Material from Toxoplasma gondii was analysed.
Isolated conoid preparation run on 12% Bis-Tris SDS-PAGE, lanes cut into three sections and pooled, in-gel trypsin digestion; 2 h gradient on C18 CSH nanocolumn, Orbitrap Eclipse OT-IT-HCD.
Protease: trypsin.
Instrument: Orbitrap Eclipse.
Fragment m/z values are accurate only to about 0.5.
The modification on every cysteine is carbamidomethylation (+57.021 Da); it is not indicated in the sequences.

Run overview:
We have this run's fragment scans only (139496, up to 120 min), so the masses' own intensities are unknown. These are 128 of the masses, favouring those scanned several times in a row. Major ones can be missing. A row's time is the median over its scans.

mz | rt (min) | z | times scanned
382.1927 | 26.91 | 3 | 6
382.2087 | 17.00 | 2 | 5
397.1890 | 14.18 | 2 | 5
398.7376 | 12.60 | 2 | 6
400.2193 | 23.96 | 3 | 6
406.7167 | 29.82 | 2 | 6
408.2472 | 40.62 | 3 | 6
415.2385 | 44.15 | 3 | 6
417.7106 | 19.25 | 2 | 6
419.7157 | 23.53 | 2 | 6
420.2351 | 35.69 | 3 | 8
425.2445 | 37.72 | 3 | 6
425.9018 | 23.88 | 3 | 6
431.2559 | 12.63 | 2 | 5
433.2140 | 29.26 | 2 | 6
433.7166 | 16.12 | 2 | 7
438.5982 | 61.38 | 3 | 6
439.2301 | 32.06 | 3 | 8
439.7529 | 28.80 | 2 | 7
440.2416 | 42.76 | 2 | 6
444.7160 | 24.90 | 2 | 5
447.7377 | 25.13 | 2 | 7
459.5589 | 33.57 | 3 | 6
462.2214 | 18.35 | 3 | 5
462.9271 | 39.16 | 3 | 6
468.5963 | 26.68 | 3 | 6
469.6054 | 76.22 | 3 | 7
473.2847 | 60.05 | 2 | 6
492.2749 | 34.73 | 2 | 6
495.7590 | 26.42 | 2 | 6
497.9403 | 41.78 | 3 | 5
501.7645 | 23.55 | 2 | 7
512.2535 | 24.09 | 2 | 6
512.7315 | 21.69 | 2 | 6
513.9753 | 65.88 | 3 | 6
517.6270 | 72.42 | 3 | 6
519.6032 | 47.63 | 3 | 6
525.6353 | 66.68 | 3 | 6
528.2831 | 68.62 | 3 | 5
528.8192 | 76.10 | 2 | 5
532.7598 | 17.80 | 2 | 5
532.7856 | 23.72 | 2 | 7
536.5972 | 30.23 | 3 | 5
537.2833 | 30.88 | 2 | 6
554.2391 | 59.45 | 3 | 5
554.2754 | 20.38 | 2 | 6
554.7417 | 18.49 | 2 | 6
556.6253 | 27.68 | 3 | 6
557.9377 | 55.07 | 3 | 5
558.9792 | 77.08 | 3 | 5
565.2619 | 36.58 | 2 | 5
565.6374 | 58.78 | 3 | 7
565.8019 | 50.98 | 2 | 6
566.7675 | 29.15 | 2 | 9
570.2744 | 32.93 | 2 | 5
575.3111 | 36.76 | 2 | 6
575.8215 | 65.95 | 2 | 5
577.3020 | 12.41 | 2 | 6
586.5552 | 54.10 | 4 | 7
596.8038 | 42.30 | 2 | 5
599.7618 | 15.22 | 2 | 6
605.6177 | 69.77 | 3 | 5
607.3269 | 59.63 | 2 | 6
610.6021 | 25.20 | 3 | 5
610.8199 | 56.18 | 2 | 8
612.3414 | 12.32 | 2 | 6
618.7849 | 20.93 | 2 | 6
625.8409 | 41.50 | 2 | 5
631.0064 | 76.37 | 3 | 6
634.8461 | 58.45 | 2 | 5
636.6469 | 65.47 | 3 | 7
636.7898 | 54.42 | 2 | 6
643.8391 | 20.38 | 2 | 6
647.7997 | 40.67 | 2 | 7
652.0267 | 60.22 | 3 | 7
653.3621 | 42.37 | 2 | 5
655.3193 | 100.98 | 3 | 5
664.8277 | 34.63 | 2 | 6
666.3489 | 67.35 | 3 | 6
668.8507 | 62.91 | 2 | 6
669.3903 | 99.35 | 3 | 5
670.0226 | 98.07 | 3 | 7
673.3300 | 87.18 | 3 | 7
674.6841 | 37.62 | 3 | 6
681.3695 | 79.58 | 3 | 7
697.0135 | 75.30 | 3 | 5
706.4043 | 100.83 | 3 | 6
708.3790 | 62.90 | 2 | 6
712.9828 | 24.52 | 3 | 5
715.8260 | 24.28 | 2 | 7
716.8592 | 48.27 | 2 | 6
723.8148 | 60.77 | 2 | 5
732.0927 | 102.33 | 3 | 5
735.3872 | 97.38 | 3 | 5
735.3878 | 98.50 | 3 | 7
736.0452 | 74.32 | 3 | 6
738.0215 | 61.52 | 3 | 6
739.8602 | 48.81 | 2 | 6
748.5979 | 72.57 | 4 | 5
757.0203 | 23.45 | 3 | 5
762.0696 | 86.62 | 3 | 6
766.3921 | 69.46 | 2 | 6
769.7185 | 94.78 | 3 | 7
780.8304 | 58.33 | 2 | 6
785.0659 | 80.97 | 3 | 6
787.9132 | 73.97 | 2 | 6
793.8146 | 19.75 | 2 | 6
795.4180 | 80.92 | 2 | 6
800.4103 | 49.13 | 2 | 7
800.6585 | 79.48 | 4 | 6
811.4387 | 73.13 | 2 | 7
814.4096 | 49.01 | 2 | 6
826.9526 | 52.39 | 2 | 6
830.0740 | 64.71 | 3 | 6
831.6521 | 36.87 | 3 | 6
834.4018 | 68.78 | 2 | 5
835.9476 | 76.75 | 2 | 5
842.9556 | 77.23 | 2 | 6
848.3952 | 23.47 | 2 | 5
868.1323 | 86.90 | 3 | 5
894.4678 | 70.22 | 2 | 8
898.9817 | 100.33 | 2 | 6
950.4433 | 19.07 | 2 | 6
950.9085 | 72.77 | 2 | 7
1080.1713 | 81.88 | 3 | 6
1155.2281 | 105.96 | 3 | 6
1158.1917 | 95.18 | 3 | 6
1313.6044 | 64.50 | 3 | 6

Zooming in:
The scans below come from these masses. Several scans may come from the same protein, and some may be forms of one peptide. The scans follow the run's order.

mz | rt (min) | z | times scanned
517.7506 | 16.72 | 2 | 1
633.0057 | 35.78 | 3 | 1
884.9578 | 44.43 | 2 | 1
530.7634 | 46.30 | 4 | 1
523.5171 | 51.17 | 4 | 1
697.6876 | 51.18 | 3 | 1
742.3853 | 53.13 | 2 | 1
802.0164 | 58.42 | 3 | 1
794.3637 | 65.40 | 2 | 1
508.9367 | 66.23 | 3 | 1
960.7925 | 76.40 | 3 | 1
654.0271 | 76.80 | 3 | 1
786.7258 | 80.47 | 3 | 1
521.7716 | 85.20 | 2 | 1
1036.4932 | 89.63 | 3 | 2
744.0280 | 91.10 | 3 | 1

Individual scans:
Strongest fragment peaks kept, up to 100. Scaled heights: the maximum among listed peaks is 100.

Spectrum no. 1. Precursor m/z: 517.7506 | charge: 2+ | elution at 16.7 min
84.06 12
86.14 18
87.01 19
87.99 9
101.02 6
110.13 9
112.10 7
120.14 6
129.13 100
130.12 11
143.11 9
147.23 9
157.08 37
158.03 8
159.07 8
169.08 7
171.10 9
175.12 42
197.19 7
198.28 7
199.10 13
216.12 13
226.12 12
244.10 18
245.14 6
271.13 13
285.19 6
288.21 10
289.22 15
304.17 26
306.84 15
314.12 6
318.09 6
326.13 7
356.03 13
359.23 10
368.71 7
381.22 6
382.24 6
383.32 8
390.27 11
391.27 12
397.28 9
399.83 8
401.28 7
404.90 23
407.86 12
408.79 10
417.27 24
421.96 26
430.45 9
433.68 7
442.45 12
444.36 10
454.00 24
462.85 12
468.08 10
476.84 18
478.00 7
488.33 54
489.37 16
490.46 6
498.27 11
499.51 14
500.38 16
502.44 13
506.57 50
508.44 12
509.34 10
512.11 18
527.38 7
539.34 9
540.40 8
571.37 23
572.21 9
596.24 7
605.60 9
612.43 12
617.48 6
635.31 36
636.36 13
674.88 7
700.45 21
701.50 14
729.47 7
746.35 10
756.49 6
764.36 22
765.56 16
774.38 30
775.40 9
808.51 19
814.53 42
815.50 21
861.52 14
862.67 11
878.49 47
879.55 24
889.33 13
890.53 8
Top hit: GVNEM(ox)AIER 0.99
Source protein: Dipeptidyl peptidase 1 (CPC2, A0A125YLA1)
Fragment matches: 86.14 Imm-L/I, 129.13 a2, 157.08 b2, 175.12 y1, 271.13 b3, 304.17 y2, 318.09 y5(2+), 382.24 b4-H2O, 417.27 y3, 488.33 y4, 635.31 y5, 636.36 y5+i, 746.35 y6-H2O, 764.36 y6, 878.49 y7, 879.55 y7+i

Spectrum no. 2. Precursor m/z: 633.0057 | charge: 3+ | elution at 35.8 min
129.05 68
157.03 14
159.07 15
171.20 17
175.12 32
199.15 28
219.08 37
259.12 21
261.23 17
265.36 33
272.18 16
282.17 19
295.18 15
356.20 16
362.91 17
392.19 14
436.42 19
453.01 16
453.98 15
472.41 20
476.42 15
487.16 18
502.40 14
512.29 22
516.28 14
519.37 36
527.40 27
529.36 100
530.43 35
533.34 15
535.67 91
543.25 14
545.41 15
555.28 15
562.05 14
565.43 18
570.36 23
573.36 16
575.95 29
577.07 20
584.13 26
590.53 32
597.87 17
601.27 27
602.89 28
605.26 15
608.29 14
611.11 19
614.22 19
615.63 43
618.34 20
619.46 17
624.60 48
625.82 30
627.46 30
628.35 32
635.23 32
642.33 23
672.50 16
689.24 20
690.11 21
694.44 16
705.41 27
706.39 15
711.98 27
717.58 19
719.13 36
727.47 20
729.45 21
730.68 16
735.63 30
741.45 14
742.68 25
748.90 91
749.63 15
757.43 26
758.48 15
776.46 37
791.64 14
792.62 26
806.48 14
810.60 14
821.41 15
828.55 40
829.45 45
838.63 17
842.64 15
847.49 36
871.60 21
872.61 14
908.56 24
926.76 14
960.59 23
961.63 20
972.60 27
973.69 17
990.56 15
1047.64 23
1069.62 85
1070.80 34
Top hit: KVGEDLSVPTNEVPKER 0.99
Source protein: Dipeptidyl peptidase 1 (CPC2, A0A125YLA1)
Fragment matches: 175.12 y1, 265.36 b5(2+) or y4(2+), 512.29 b5-NH3 or y4-NH3, 529.36 y4, 530.43 y4+i, 535.67 y9(2+), 590.53 y16(3+), 628.35 y5 or y11(2+), 635.23 b12(2+), 642.33 b6, 729.45 b7, 742.68 y13(2+), 757.43 y6, 758.48 y6+i, 828.55 b8, 871.60 y7, 872.61 y7+i, 972.60 y8, 973.69 y8+i, 1069.62 y9, 1070.80 y9+i

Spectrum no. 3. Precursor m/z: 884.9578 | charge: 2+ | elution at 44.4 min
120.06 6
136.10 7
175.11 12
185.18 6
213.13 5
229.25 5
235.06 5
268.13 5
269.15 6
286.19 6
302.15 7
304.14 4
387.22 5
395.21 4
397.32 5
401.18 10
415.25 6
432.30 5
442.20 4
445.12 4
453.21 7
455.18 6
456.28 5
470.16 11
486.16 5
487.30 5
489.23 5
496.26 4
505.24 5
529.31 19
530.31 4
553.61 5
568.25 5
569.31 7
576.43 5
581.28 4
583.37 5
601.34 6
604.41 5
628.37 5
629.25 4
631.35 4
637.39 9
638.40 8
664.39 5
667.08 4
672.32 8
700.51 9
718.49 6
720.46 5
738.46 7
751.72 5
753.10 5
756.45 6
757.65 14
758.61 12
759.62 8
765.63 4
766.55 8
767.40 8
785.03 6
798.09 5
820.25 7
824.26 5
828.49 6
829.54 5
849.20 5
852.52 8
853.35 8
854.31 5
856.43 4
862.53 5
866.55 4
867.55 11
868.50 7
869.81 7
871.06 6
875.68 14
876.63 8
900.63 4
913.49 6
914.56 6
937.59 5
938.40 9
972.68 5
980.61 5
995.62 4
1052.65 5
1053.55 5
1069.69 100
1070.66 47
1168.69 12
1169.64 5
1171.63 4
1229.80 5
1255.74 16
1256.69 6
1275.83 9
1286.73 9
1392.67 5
Against scan 2, this peptide measures about 128.09 Da lighter. Shared peaks include that scan's y1, y4, y6, y8 and y9. Moved by the same mass: scan 2's b7 to 601.34 (b6 here), b8 to 700.51 (b7 here).
Top hit: VGEDLSVPTNEVPKER 0.99
Source protein: Dipeptidyl peptidase 1 (CPC2, A0A125YLA1)
Fragment matches: 175.11 y1, 268.13 b3-H2O, 304.14 y2, 401.18 b4, 415.25 y3-NH3, 432.30 y3, 496.26 b5-H2O, 529.31 y4, 530.31 y4+i, 583.37 b6-H2O, 601.34 b6, 672.32 a7, 700.51 b7, 757.65 y6, 875.68 precursor-H2O(2+), 972.68 y8, 995.62 b10-NH3, 1052.65 y9-NH3, 1069.69 y9, 1070.66 y9+i, 1168.69 y10, 1169.64 y10+i, 1255.74 y11, 1256.69 y11+i

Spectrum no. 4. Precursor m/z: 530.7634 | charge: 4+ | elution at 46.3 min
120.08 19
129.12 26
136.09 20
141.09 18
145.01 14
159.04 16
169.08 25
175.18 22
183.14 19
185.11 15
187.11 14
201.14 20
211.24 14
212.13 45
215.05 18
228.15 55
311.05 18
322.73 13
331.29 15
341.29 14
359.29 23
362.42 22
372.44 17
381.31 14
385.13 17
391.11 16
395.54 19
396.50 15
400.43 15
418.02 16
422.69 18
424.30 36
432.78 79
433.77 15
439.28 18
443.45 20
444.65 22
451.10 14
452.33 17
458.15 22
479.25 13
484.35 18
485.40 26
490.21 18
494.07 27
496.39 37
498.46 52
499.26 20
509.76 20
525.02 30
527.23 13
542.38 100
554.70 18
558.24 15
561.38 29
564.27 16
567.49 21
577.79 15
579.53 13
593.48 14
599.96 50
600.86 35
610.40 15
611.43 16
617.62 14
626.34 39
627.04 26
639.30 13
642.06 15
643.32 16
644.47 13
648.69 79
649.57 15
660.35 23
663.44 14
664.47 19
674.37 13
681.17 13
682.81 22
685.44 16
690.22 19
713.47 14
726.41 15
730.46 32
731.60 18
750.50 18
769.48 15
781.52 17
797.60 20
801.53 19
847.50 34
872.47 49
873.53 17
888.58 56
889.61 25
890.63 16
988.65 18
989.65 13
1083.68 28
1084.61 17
Top hit: VDAHGPM(ox)TPPNVSASFHALR 0.99
Source protein: Dipeptidyl peptidase 1 (CPC2, A0A125YLA1)
Fragment matches: 120.08 Imm-F, 175.18 y1, 187.11 a2, 212.13 b4(2+), 215.05 b2, 359.29 y3, 432.78 y12(3+), 496.39 y4, 567.49 b11(2+), 599.96 y11(2+), 643.32 y5, 648.69 y12(2+), 660.35 b13(2+), 730.46 y6, 731.60 y6+i, 801.53 y7, 872.47 b17-H2O(2+), 888.58 y8, 889.61 y8+i

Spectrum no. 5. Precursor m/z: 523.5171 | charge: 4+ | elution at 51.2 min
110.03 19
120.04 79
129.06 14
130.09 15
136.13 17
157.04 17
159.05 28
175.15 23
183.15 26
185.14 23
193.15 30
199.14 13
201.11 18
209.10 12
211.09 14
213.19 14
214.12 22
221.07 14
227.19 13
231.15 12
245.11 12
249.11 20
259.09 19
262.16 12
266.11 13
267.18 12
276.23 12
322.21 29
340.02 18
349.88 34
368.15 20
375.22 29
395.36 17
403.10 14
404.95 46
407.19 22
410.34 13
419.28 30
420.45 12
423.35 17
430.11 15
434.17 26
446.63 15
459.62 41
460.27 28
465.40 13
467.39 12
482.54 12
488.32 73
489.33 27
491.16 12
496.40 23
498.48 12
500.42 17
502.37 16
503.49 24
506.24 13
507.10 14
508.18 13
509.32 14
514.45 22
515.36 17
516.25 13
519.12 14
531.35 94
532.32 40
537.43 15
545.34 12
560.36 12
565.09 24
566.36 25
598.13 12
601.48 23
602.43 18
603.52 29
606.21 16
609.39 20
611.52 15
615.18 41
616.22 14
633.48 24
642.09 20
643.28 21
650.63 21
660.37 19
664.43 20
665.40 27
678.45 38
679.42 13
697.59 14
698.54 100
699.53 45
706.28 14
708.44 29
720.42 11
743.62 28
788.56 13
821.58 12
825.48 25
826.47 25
Top hit: TM(ox)EEVWAHAGHQPLLISR 0.99
Source protein: Dipeptidyl peptidase 1 (CPC2, A0A125YLA1)
Fragment matches: 110.03 Imm-H, 159.05 Imm-W, 175.15 y1, 221.07 a2, 249.11 b2, 262.16 y2, 375.22 y3, 488.32 y4, 489.33 y4+i, 507.10 b4, 601.48 y5, 606.21 b5, 615.18 y11(2+) or y16(3+), 633.48 b11(2+), 650.63 y12(2+), 697.59 b12(2+), 698.54 y6, 699.53 y6+i, 743.62 y13(2+)

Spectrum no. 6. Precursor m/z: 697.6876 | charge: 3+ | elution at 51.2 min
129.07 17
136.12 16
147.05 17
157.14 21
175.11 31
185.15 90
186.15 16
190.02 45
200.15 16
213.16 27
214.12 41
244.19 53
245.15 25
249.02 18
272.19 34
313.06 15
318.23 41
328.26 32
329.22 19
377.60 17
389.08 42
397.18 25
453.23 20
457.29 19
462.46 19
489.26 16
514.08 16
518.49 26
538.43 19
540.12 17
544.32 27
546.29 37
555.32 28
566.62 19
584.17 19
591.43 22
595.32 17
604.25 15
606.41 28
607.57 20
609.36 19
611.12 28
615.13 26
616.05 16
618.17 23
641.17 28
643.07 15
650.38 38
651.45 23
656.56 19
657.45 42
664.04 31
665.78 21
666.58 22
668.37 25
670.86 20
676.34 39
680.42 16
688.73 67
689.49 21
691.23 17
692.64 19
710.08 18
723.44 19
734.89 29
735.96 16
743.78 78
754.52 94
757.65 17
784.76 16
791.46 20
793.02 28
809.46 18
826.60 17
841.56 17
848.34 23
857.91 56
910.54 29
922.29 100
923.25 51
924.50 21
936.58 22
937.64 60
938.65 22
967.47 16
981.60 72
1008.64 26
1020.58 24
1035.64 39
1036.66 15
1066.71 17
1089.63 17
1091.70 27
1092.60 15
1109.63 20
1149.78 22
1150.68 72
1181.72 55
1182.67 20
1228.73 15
The same neutral mass as scan 5, in a different charge state and at about the same time. The peaks in common include scan 5's b2, y1, y12(2+) and y13(2+).
Top hit: TM(ox)EEVWAHAGHQPLLISR 0.99
Source protein: Dipeptidyl peptidase 1 (CPC2, A0A125YLA1)
Fragment matches: 157.14 y1-H2O, 175.11 y1, 249.02 b2, 489.26 b4-H2O, 546.29 y10(2+), 615.13 y11(2+) or y16(3+), 650.38 y12(2+), 664.04 y17(3+), 680.42 y6-H2O, 743.78 y13(2+), 793.02 y14(2+), 809.46 y7-NH3, 826.60 y7, 857.91 y15(2+), 922.29 y16(2+), 1020.58 y9, 1091.70 y10, 1092.60 y10+i, 1228.73 y11

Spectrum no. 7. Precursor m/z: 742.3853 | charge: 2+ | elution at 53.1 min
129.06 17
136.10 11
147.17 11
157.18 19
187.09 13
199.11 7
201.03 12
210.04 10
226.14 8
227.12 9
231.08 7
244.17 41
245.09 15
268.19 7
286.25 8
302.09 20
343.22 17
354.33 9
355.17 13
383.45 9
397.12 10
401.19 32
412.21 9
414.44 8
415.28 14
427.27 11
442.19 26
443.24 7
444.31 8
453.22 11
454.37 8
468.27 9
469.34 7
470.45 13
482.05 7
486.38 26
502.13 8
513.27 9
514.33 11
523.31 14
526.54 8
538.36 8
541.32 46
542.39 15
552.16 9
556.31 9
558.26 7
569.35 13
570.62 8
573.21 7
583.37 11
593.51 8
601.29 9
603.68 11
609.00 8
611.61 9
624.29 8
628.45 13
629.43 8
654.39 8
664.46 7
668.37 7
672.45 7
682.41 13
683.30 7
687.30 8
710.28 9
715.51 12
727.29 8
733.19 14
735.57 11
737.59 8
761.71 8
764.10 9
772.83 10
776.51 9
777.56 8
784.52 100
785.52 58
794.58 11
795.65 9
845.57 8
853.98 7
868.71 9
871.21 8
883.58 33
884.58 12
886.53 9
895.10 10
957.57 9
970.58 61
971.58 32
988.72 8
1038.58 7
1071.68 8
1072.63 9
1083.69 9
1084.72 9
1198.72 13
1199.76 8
Compared with scan 3, the neutral mass is about 285.14 Da lighter. The peaks in common include that scan's b4 and b6. Shifted by that mass: scan 3's y3 to 147.17 (y1 here), y4 to 244.17 (y2 here), y8 to 687.30 (y6 here), y9 to 784.52 (y7 here), y10 to 883.58 (y8 here).
Top hit: VGEDLSVPTNEVPK 0.99
Source protein: Dipeptidyl peptidase 1 (CPC2, A0A125YLA1)
Fragment matches: 147.17 y1, 157.18 b2, 226.14 y2-H2O, 244.17 y2, 268.19 b3-H2O, 286.25 b3, 343.22 y3, 401.19 b4, 514.33 b5, 569.35 y5-NH3, 583.37 b6-H2O, 601.29 b6, 664.46 y12(2+), 672.45 a7, 682.41 b7-H2O, 683.30 b7-H2O+i, 687.30 y6, 784.52 y7, 785.52 y7+i, 883.58 y8, 884.58 y8+i, 970.58 y9, 971.58 y9+i, 1083.69 y10, 1198.72 y11, 1199.76 y11+i

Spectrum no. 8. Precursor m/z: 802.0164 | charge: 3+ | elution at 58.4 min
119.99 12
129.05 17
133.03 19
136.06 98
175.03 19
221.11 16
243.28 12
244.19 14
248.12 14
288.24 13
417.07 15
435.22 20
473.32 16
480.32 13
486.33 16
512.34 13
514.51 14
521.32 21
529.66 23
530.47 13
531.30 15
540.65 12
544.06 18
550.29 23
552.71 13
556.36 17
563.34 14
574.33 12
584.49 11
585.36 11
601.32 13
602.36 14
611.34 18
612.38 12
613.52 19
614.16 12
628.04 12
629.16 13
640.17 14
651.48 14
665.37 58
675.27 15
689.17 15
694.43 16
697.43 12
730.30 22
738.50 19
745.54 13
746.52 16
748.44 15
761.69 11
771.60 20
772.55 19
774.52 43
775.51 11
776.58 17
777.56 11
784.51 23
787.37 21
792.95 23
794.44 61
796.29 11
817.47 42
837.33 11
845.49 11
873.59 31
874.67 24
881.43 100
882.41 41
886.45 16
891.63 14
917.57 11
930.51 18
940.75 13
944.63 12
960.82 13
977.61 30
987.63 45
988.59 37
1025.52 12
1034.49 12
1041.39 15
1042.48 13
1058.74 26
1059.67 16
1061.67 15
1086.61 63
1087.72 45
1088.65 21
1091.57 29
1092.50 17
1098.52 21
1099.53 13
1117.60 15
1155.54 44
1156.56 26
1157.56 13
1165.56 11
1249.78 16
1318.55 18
Top hit: VTSWHYVGGVYGGCSEDDM(ox)LR 0.99
Source protein: Dipeptidyl peptidase 1 (CPC2, A0A125YLA1)
Fragment matches: 136.06 Imm-Y, 288.24 b3 or y2, 435.22 y3, 521.32 y8(2+), 544.06 b10(2+), 550.29 y4, 611.34 b5, 665.37 y5, 774.52 b6, 775.51 b6+i, 794.44 y6, 796.29 precursor-H2O(3+), 845.49 a7, 873.59 b7, 881.43 y7, 882.41 y7+i, 930.51 b8, 987.63 b9, 1041.39 y8, 1086.61 b10, 1087.72 b10+i, 1098.52 y9, 1099.53 y9+i, 1155.54 y10, 1156.56 y10+i, 1249.78 b11, 1318.55 y11

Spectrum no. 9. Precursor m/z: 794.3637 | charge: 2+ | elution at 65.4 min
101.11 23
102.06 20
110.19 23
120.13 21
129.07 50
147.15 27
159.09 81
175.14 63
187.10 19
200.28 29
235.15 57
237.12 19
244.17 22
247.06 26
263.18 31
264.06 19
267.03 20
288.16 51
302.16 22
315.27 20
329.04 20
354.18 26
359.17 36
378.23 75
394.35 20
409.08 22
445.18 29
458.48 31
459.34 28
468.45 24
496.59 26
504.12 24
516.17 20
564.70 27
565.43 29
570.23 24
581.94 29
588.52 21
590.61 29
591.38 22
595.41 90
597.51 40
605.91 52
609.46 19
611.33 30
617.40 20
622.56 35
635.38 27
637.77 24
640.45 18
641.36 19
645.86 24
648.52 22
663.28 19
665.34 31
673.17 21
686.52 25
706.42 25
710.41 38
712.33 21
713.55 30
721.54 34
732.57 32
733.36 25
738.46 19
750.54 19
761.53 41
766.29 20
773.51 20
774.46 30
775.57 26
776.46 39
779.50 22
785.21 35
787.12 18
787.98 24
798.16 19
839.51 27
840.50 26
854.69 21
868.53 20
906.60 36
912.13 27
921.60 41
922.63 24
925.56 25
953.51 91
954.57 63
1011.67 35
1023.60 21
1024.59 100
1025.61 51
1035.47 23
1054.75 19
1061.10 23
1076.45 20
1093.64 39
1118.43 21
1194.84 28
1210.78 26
Top hit: DFDWANEDHVALR 0.99
Source protein: Dipeptidyl peptidase 1 (CPC2, A0A125YLA1)
Fragment matches: 110.19 Imm-H, 120.13 Imm-F, 159.09 Imm-W, 175.14 y1, 235.15 a2, 263.18 b2, 288.16 y2, 359.17 y3, 378.23 b3, 458.48 y4, 595.41 y5, 605.91 y10(2+), 635.38 b5, 710.41 y6, 785.21 precursor-H2O(2+), 839.51 y7, 953.51 y8, 954.57 y8+i, 1024.59 y9, 1025.61 y9+i

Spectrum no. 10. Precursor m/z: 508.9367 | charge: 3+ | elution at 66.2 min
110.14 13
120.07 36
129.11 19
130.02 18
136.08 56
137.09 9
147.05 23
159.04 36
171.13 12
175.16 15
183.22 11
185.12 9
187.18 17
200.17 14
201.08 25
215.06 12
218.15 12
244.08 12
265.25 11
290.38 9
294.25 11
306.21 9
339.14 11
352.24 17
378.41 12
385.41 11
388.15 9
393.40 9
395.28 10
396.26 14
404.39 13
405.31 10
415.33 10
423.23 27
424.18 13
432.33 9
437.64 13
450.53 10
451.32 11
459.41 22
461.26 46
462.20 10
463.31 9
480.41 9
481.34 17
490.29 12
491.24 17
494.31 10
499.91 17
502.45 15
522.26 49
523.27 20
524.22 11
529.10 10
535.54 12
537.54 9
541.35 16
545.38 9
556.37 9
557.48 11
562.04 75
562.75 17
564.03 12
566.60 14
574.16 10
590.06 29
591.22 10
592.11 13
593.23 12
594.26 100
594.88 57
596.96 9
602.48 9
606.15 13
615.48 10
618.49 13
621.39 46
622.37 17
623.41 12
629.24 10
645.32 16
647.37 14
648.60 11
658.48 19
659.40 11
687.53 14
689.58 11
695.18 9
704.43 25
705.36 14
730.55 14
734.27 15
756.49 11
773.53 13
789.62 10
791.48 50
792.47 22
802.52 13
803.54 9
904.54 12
Top hit: VDHAVVISGWGWAK 0.99
Source protein: Dipeptidyl peptidase 1 (CPC2, A0A125YLA1)
Fragment matches: 110.14 Imm-H, 129.11 y1-H2O, 147.05 y1, 159.04 Imm-W, 187.18 a2, 200.17 y2-H2O, 215.06 b2, 218.15 y2, 352.24 b3, 396.26 y7(2+), 423.23 b4, 461.26 y4, 462.20 y4+i, 502.45 y9(2+), 522.26 b5, 523.27 b5+i, 621.39 b6, 622.37 b6+i, 647.37 y5, 704.43 y6, 705.36 y6+i, 791.48 y7, 792.47 y7+i, 904.54 y8

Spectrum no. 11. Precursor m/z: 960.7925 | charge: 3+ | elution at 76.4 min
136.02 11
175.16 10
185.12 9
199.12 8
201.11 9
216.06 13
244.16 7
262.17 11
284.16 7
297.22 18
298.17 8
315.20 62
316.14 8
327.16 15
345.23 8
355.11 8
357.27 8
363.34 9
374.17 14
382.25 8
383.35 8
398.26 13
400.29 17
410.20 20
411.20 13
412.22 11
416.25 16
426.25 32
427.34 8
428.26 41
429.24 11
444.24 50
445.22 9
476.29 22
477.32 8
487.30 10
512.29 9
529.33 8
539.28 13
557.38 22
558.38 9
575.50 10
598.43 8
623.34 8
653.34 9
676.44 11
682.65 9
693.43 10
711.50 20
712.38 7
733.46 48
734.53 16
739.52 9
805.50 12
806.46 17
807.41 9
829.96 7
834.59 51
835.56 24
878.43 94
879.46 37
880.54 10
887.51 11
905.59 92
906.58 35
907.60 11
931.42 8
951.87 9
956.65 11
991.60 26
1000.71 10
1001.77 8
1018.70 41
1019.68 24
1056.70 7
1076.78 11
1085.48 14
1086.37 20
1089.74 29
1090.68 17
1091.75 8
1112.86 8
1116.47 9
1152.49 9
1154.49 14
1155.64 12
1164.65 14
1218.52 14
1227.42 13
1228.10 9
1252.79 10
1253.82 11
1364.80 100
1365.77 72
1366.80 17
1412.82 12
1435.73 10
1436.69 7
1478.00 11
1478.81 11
Top hit: QSVIPDAPNQGGCGSCYAIATGTVLTSR 0.99
Source protein: Dipeptidyl peptidase 1 (CPC2, A0A125YLA1)
Fragment matches: 136.02 Imm-Y, 175.16 y1, 199.12 b2-NH3, 244.16 y2-H2O, 262.17 y2, 297.22 b3-H2O, 315.20 b3, 345.23 y3-H2O, 363.34 y3, 400.29 a4, 428.26 b4, 429.24 b4+i, 476.29 y4, 477.32 y4+i, 557.38 y5-H2O, 575.50 y5, 623.34 b6-NH3, 676.44 y6, 693.43 b7-H2O, 711.50 b7, 712.38 b7+i, 733.46 y7, 734.53 y7+i, 834.59 y8, 835.56 y8+i, 878.43 y17-H2O(2+), 905.59 y9, 906.58 y9+i, 1018.70 y10, 1019.68 y10+i, 1085.48 y21(2+), 1089.74 y11, 1090.68 y11+i, 1164.65 b12, 1227.42 y24(2+), 1252.79 y12, 1412.82 y13

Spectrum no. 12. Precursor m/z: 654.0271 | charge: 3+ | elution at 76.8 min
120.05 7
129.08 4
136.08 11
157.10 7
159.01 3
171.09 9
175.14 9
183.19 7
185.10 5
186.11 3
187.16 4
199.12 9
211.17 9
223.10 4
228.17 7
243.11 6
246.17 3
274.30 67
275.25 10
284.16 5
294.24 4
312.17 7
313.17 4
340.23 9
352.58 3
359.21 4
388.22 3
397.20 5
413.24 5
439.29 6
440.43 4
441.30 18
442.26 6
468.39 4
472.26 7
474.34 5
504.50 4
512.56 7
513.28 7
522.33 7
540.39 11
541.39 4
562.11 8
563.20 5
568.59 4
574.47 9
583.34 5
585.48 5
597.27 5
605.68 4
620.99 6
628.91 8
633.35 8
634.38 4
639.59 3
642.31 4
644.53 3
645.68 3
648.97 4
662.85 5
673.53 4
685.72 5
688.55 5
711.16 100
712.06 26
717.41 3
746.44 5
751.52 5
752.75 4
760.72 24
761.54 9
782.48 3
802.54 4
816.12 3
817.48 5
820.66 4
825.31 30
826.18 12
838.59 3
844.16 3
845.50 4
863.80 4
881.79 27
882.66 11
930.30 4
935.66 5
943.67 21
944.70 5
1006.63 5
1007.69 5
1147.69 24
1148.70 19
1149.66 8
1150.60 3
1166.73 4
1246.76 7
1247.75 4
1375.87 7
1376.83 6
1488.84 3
Top hit: TPLEVPLWPTSRPPDVR 0.99
Source protein: Dipeptidyl peptidase 1 (CPC2, A0A125YLA1)
Fragment matches: 171.09 a2, 175.14 y1, 199.12 b2, 274.30 y2, 294.24 b3-H2O, 312.17 b3, 441.30 b4, 442.26 b4+i, 522.33 b5-H2O, 540.39 b5, 541.39 b5+i, 583.34 y5, 711.16 y12(2+), 760.72 y13(2+), 825.31 y14(2+), 844.16 b15(2+), 881.79 y15(2+)

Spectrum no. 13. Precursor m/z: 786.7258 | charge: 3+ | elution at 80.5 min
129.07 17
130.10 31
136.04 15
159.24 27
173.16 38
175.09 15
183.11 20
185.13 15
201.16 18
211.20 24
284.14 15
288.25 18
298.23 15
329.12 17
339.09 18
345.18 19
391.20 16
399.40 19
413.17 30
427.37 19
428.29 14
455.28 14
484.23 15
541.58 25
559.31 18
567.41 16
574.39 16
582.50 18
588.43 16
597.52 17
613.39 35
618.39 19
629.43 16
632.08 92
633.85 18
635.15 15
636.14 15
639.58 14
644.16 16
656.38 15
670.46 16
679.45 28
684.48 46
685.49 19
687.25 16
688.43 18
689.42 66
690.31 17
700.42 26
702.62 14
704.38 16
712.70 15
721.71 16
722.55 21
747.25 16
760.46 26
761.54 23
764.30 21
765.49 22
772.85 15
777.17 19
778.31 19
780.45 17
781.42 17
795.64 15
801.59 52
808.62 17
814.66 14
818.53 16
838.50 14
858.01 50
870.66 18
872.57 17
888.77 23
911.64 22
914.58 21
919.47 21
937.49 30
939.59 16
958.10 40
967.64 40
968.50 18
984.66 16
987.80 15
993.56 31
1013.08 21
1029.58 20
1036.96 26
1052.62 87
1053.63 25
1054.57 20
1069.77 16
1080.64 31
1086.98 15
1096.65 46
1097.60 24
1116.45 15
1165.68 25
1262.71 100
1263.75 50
Top hit: KNLAADAPWEPLDEEYVEIR 0.99
Source protein: Dipeptidyl peptidase 1 (CPC2, A0A125YLA1)
Fragment matches: 159.24 Imm-W, 175.09 y1, 288.25 y2, 399.40 a4 or y3-H2O, 427.37 b4, 597.52 b11(2+), 613.39 b6, 632.08 y10(2+), 679.45 y5, 684.48 b7, 685.49 b7+i, 702.62 b13-H2O(2+), 808.62 y6, 937.49 y7, 939.59 a9, 967.64 b9, 968.50 b9+i, 1052.62 y8, 1053.63 y8+i, 1096.65 b10, 1097.60 b10+i, 1165.68 y9, 1262.71 y10, 1263.75 y10+i

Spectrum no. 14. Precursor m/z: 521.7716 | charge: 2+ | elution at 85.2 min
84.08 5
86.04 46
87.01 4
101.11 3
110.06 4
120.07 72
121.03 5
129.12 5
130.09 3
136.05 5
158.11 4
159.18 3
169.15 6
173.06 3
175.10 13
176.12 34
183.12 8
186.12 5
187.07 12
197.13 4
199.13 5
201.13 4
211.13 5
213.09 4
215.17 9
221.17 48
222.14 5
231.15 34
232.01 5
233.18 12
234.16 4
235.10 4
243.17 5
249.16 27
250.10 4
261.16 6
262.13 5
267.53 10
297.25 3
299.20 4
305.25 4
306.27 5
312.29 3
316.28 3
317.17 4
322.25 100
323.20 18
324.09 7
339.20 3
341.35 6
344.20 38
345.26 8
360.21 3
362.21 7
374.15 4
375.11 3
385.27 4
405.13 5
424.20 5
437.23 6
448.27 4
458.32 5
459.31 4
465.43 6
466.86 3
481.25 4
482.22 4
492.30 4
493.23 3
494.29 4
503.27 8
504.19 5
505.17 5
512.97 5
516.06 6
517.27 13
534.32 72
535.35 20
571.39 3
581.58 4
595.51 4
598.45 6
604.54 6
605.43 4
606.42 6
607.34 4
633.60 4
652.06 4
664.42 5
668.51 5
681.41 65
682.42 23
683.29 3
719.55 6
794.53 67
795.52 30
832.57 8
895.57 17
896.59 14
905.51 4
Top hit: FTLFPDFR 0.99
Source protein: Dipeptidyl peptidase 1 (CPC2, A0A125YLA1)
Fragment matches: 86.04 Imm-L/I, 158.11 y1-NH3, 175.10 y1, 221.17 a2, 231.15 b2-H2O, 249.16 b2, 305.25 y2-NH3, 322.25 y2, 344.20 b3-H2O, 362.21 b3, 437.23 y3, 517.27 y4-NH3, 534.32 y4, 535.35 y4+i, 606.42 b5, 681.41 y5, 682.42 y5+i, 794.53 y6, 795.52 y6+i, 895.57 y7

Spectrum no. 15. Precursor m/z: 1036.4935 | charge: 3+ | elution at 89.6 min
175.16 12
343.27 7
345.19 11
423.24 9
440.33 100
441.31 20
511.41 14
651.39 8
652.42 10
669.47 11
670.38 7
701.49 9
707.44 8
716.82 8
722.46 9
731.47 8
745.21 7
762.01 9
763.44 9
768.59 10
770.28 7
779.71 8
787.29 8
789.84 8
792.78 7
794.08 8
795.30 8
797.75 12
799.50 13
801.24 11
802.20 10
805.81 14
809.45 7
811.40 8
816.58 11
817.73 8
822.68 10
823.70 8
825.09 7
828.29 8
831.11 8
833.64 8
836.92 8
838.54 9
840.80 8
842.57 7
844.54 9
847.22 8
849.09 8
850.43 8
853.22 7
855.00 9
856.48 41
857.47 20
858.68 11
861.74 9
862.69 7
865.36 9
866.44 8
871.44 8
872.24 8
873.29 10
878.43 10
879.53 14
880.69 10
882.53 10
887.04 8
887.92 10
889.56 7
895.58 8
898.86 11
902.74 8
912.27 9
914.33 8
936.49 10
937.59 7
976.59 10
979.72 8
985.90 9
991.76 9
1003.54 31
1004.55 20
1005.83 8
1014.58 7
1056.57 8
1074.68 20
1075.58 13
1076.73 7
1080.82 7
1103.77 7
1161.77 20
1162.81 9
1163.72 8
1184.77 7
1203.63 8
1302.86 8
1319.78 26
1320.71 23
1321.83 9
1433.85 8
Top hit: GSLSPNLQTCFDLGGQLGTSAFGCQAPPAR 0.99
Source protein: Dipeptidyl peptidase 1 (CPC2, A0A125YLA1)
Fragment matches: 175.16 y1, 343.27 y3, 345.19 b4, 440.33 y4, 441.31 y4+i, 511.41 y5, 652.42 b7-NH3, 669.47 b7, 799.50 y7, 809.45 y16(2+), 856.48 y8, 857.47 y8+i, 1003.54 y9, 1004.55 y9+i, 1056.57 y10-H2O, 1074.68 y10, 1075.58 y10+i, 1161.77 y11, 1162.81 y11+i, 1319.78 y13, 1433.85 b13

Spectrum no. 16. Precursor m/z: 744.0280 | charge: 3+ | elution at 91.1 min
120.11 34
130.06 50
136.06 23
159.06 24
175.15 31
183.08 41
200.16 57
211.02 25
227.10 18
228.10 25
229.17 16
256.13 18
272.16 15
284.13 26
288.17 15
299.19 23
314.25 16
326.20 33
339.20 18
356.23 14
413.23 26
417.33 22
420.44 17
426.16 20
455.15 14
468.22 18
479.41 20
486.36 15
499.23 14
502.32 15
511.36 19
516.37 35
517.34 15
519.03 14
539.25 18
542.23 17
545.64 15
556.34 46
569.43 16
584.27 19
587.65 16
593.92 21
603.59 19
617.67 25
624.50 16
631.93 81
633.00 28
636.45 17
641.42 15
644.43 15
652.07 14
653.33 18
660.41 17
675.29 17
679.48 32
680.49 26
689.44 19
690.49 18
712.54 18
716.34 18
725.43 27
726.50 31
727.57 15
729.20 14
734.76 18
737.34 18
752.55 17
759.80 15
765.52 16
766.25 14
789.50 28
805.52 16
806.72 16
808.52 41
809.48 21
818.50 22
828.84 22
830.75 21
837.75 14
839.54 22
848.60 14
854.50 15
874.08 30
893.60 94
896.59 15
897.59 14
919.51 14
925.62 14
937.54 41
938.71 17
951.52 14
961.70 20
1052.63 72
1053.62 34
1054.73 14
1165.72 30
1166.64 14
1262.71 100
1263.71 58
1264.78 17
Compared with scan 13, the neutral mass is about 128.09 Da lighter. Shared peaks include that scan's y2, y5, y6, y7, y8, y9, y10 and y10(2+). Moved by the same mass: scan 13's b4 to 299.19 (b3 here), b7 to 556.34 (b6 here), b9 to 839.54 (b8 here).
Top hit: NLAADAPWEPLDEEYVEIR 0.99
Source protein: Dipeptidyl peptidase 1 (CPC2, A0A125YLA1)
Fragment matches: 136.06 Imm-Y, 159.06 Imm-W, 175.15 y1, 200.16 a2, 288.17 y2, 299.19 b3, 417.33 y3, 516.37 y4, 517.34 y4+i, 556.34 b6, 631.93 y10(2+), 653.33 b7, 679.48 y5, 789.50 y12(2+), 808.52 y6, 809.48 y6+i, 839.54 b8, 919.51 y7-H2O, 937.54 y7, 938.71 y7+i, 1052.63 y8, 1053.62 y8+i, 1165.72 y9, 1166.64 y9+i, 1262.71 y10, 1263.71 y10+i

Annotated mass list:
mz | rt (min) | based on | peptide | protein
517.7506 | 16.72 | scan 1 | GVNEM(ox)AIER | CPC2
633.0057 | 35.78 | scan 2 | KVGEDLSVPTNEVPKER | CPC2
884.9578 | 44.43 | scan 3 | VGEDLSVPTNEVPKER | CPC2
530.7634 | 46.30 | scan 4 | VDAHGPM(ox)TPPNVSASFHALR | CPC2
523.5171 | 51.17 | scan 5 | TM(ox)EEVWAHAGHQPLLISR | CPC2
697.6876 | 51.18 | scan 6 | TM(ox)EEVWAHAGHQPLLISR | CPC2
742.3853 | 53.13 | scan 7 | VGEDLSVPTNEVPK | CPC2
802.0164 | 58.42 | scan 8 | VTSWHYVGGVYGGCSEDDM(ox)LR | CPC2
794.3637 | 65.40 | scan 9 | DFDWANEDHVALR | CPC2
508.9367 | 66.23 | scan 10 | VDHAVVISGWGWAK | CPC2
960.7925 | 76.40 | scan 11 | QSVIPDAPNQGGCGSCYAIATGTVLTSR | CPC2
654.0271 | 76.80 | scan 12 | TPLEVPLWPTSRPPDVR | CPC2
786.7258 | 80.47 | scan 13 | KNLAADAPWEPLDEEYVEIR | CPC2
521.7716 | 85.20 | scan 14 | FTLFPDFR | CPC2
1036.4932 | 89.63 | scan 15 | GSLSPNLQTCFDLGGQLGTSAFGCQAPPAR | CPC2
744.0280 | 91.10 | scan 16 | NLAADAPWEPLDEEYVEIR | CPC2

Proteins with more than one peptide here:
- Scans 1, 2, 3, 4, 5, 6, 7, 8, 9, 10, 11, 12, 13, 14, 15 and 16: 15 peptides of Dipeptidyl peptidase 1 (CPC2, A0A125YLA1). These scans cover residues 96-115, 119-126, 233-249, 251-267, 275-294, 300-317, 357-369, 374-401, 468-497, 510-530, 575-588 and 618-626 of its 753 residues.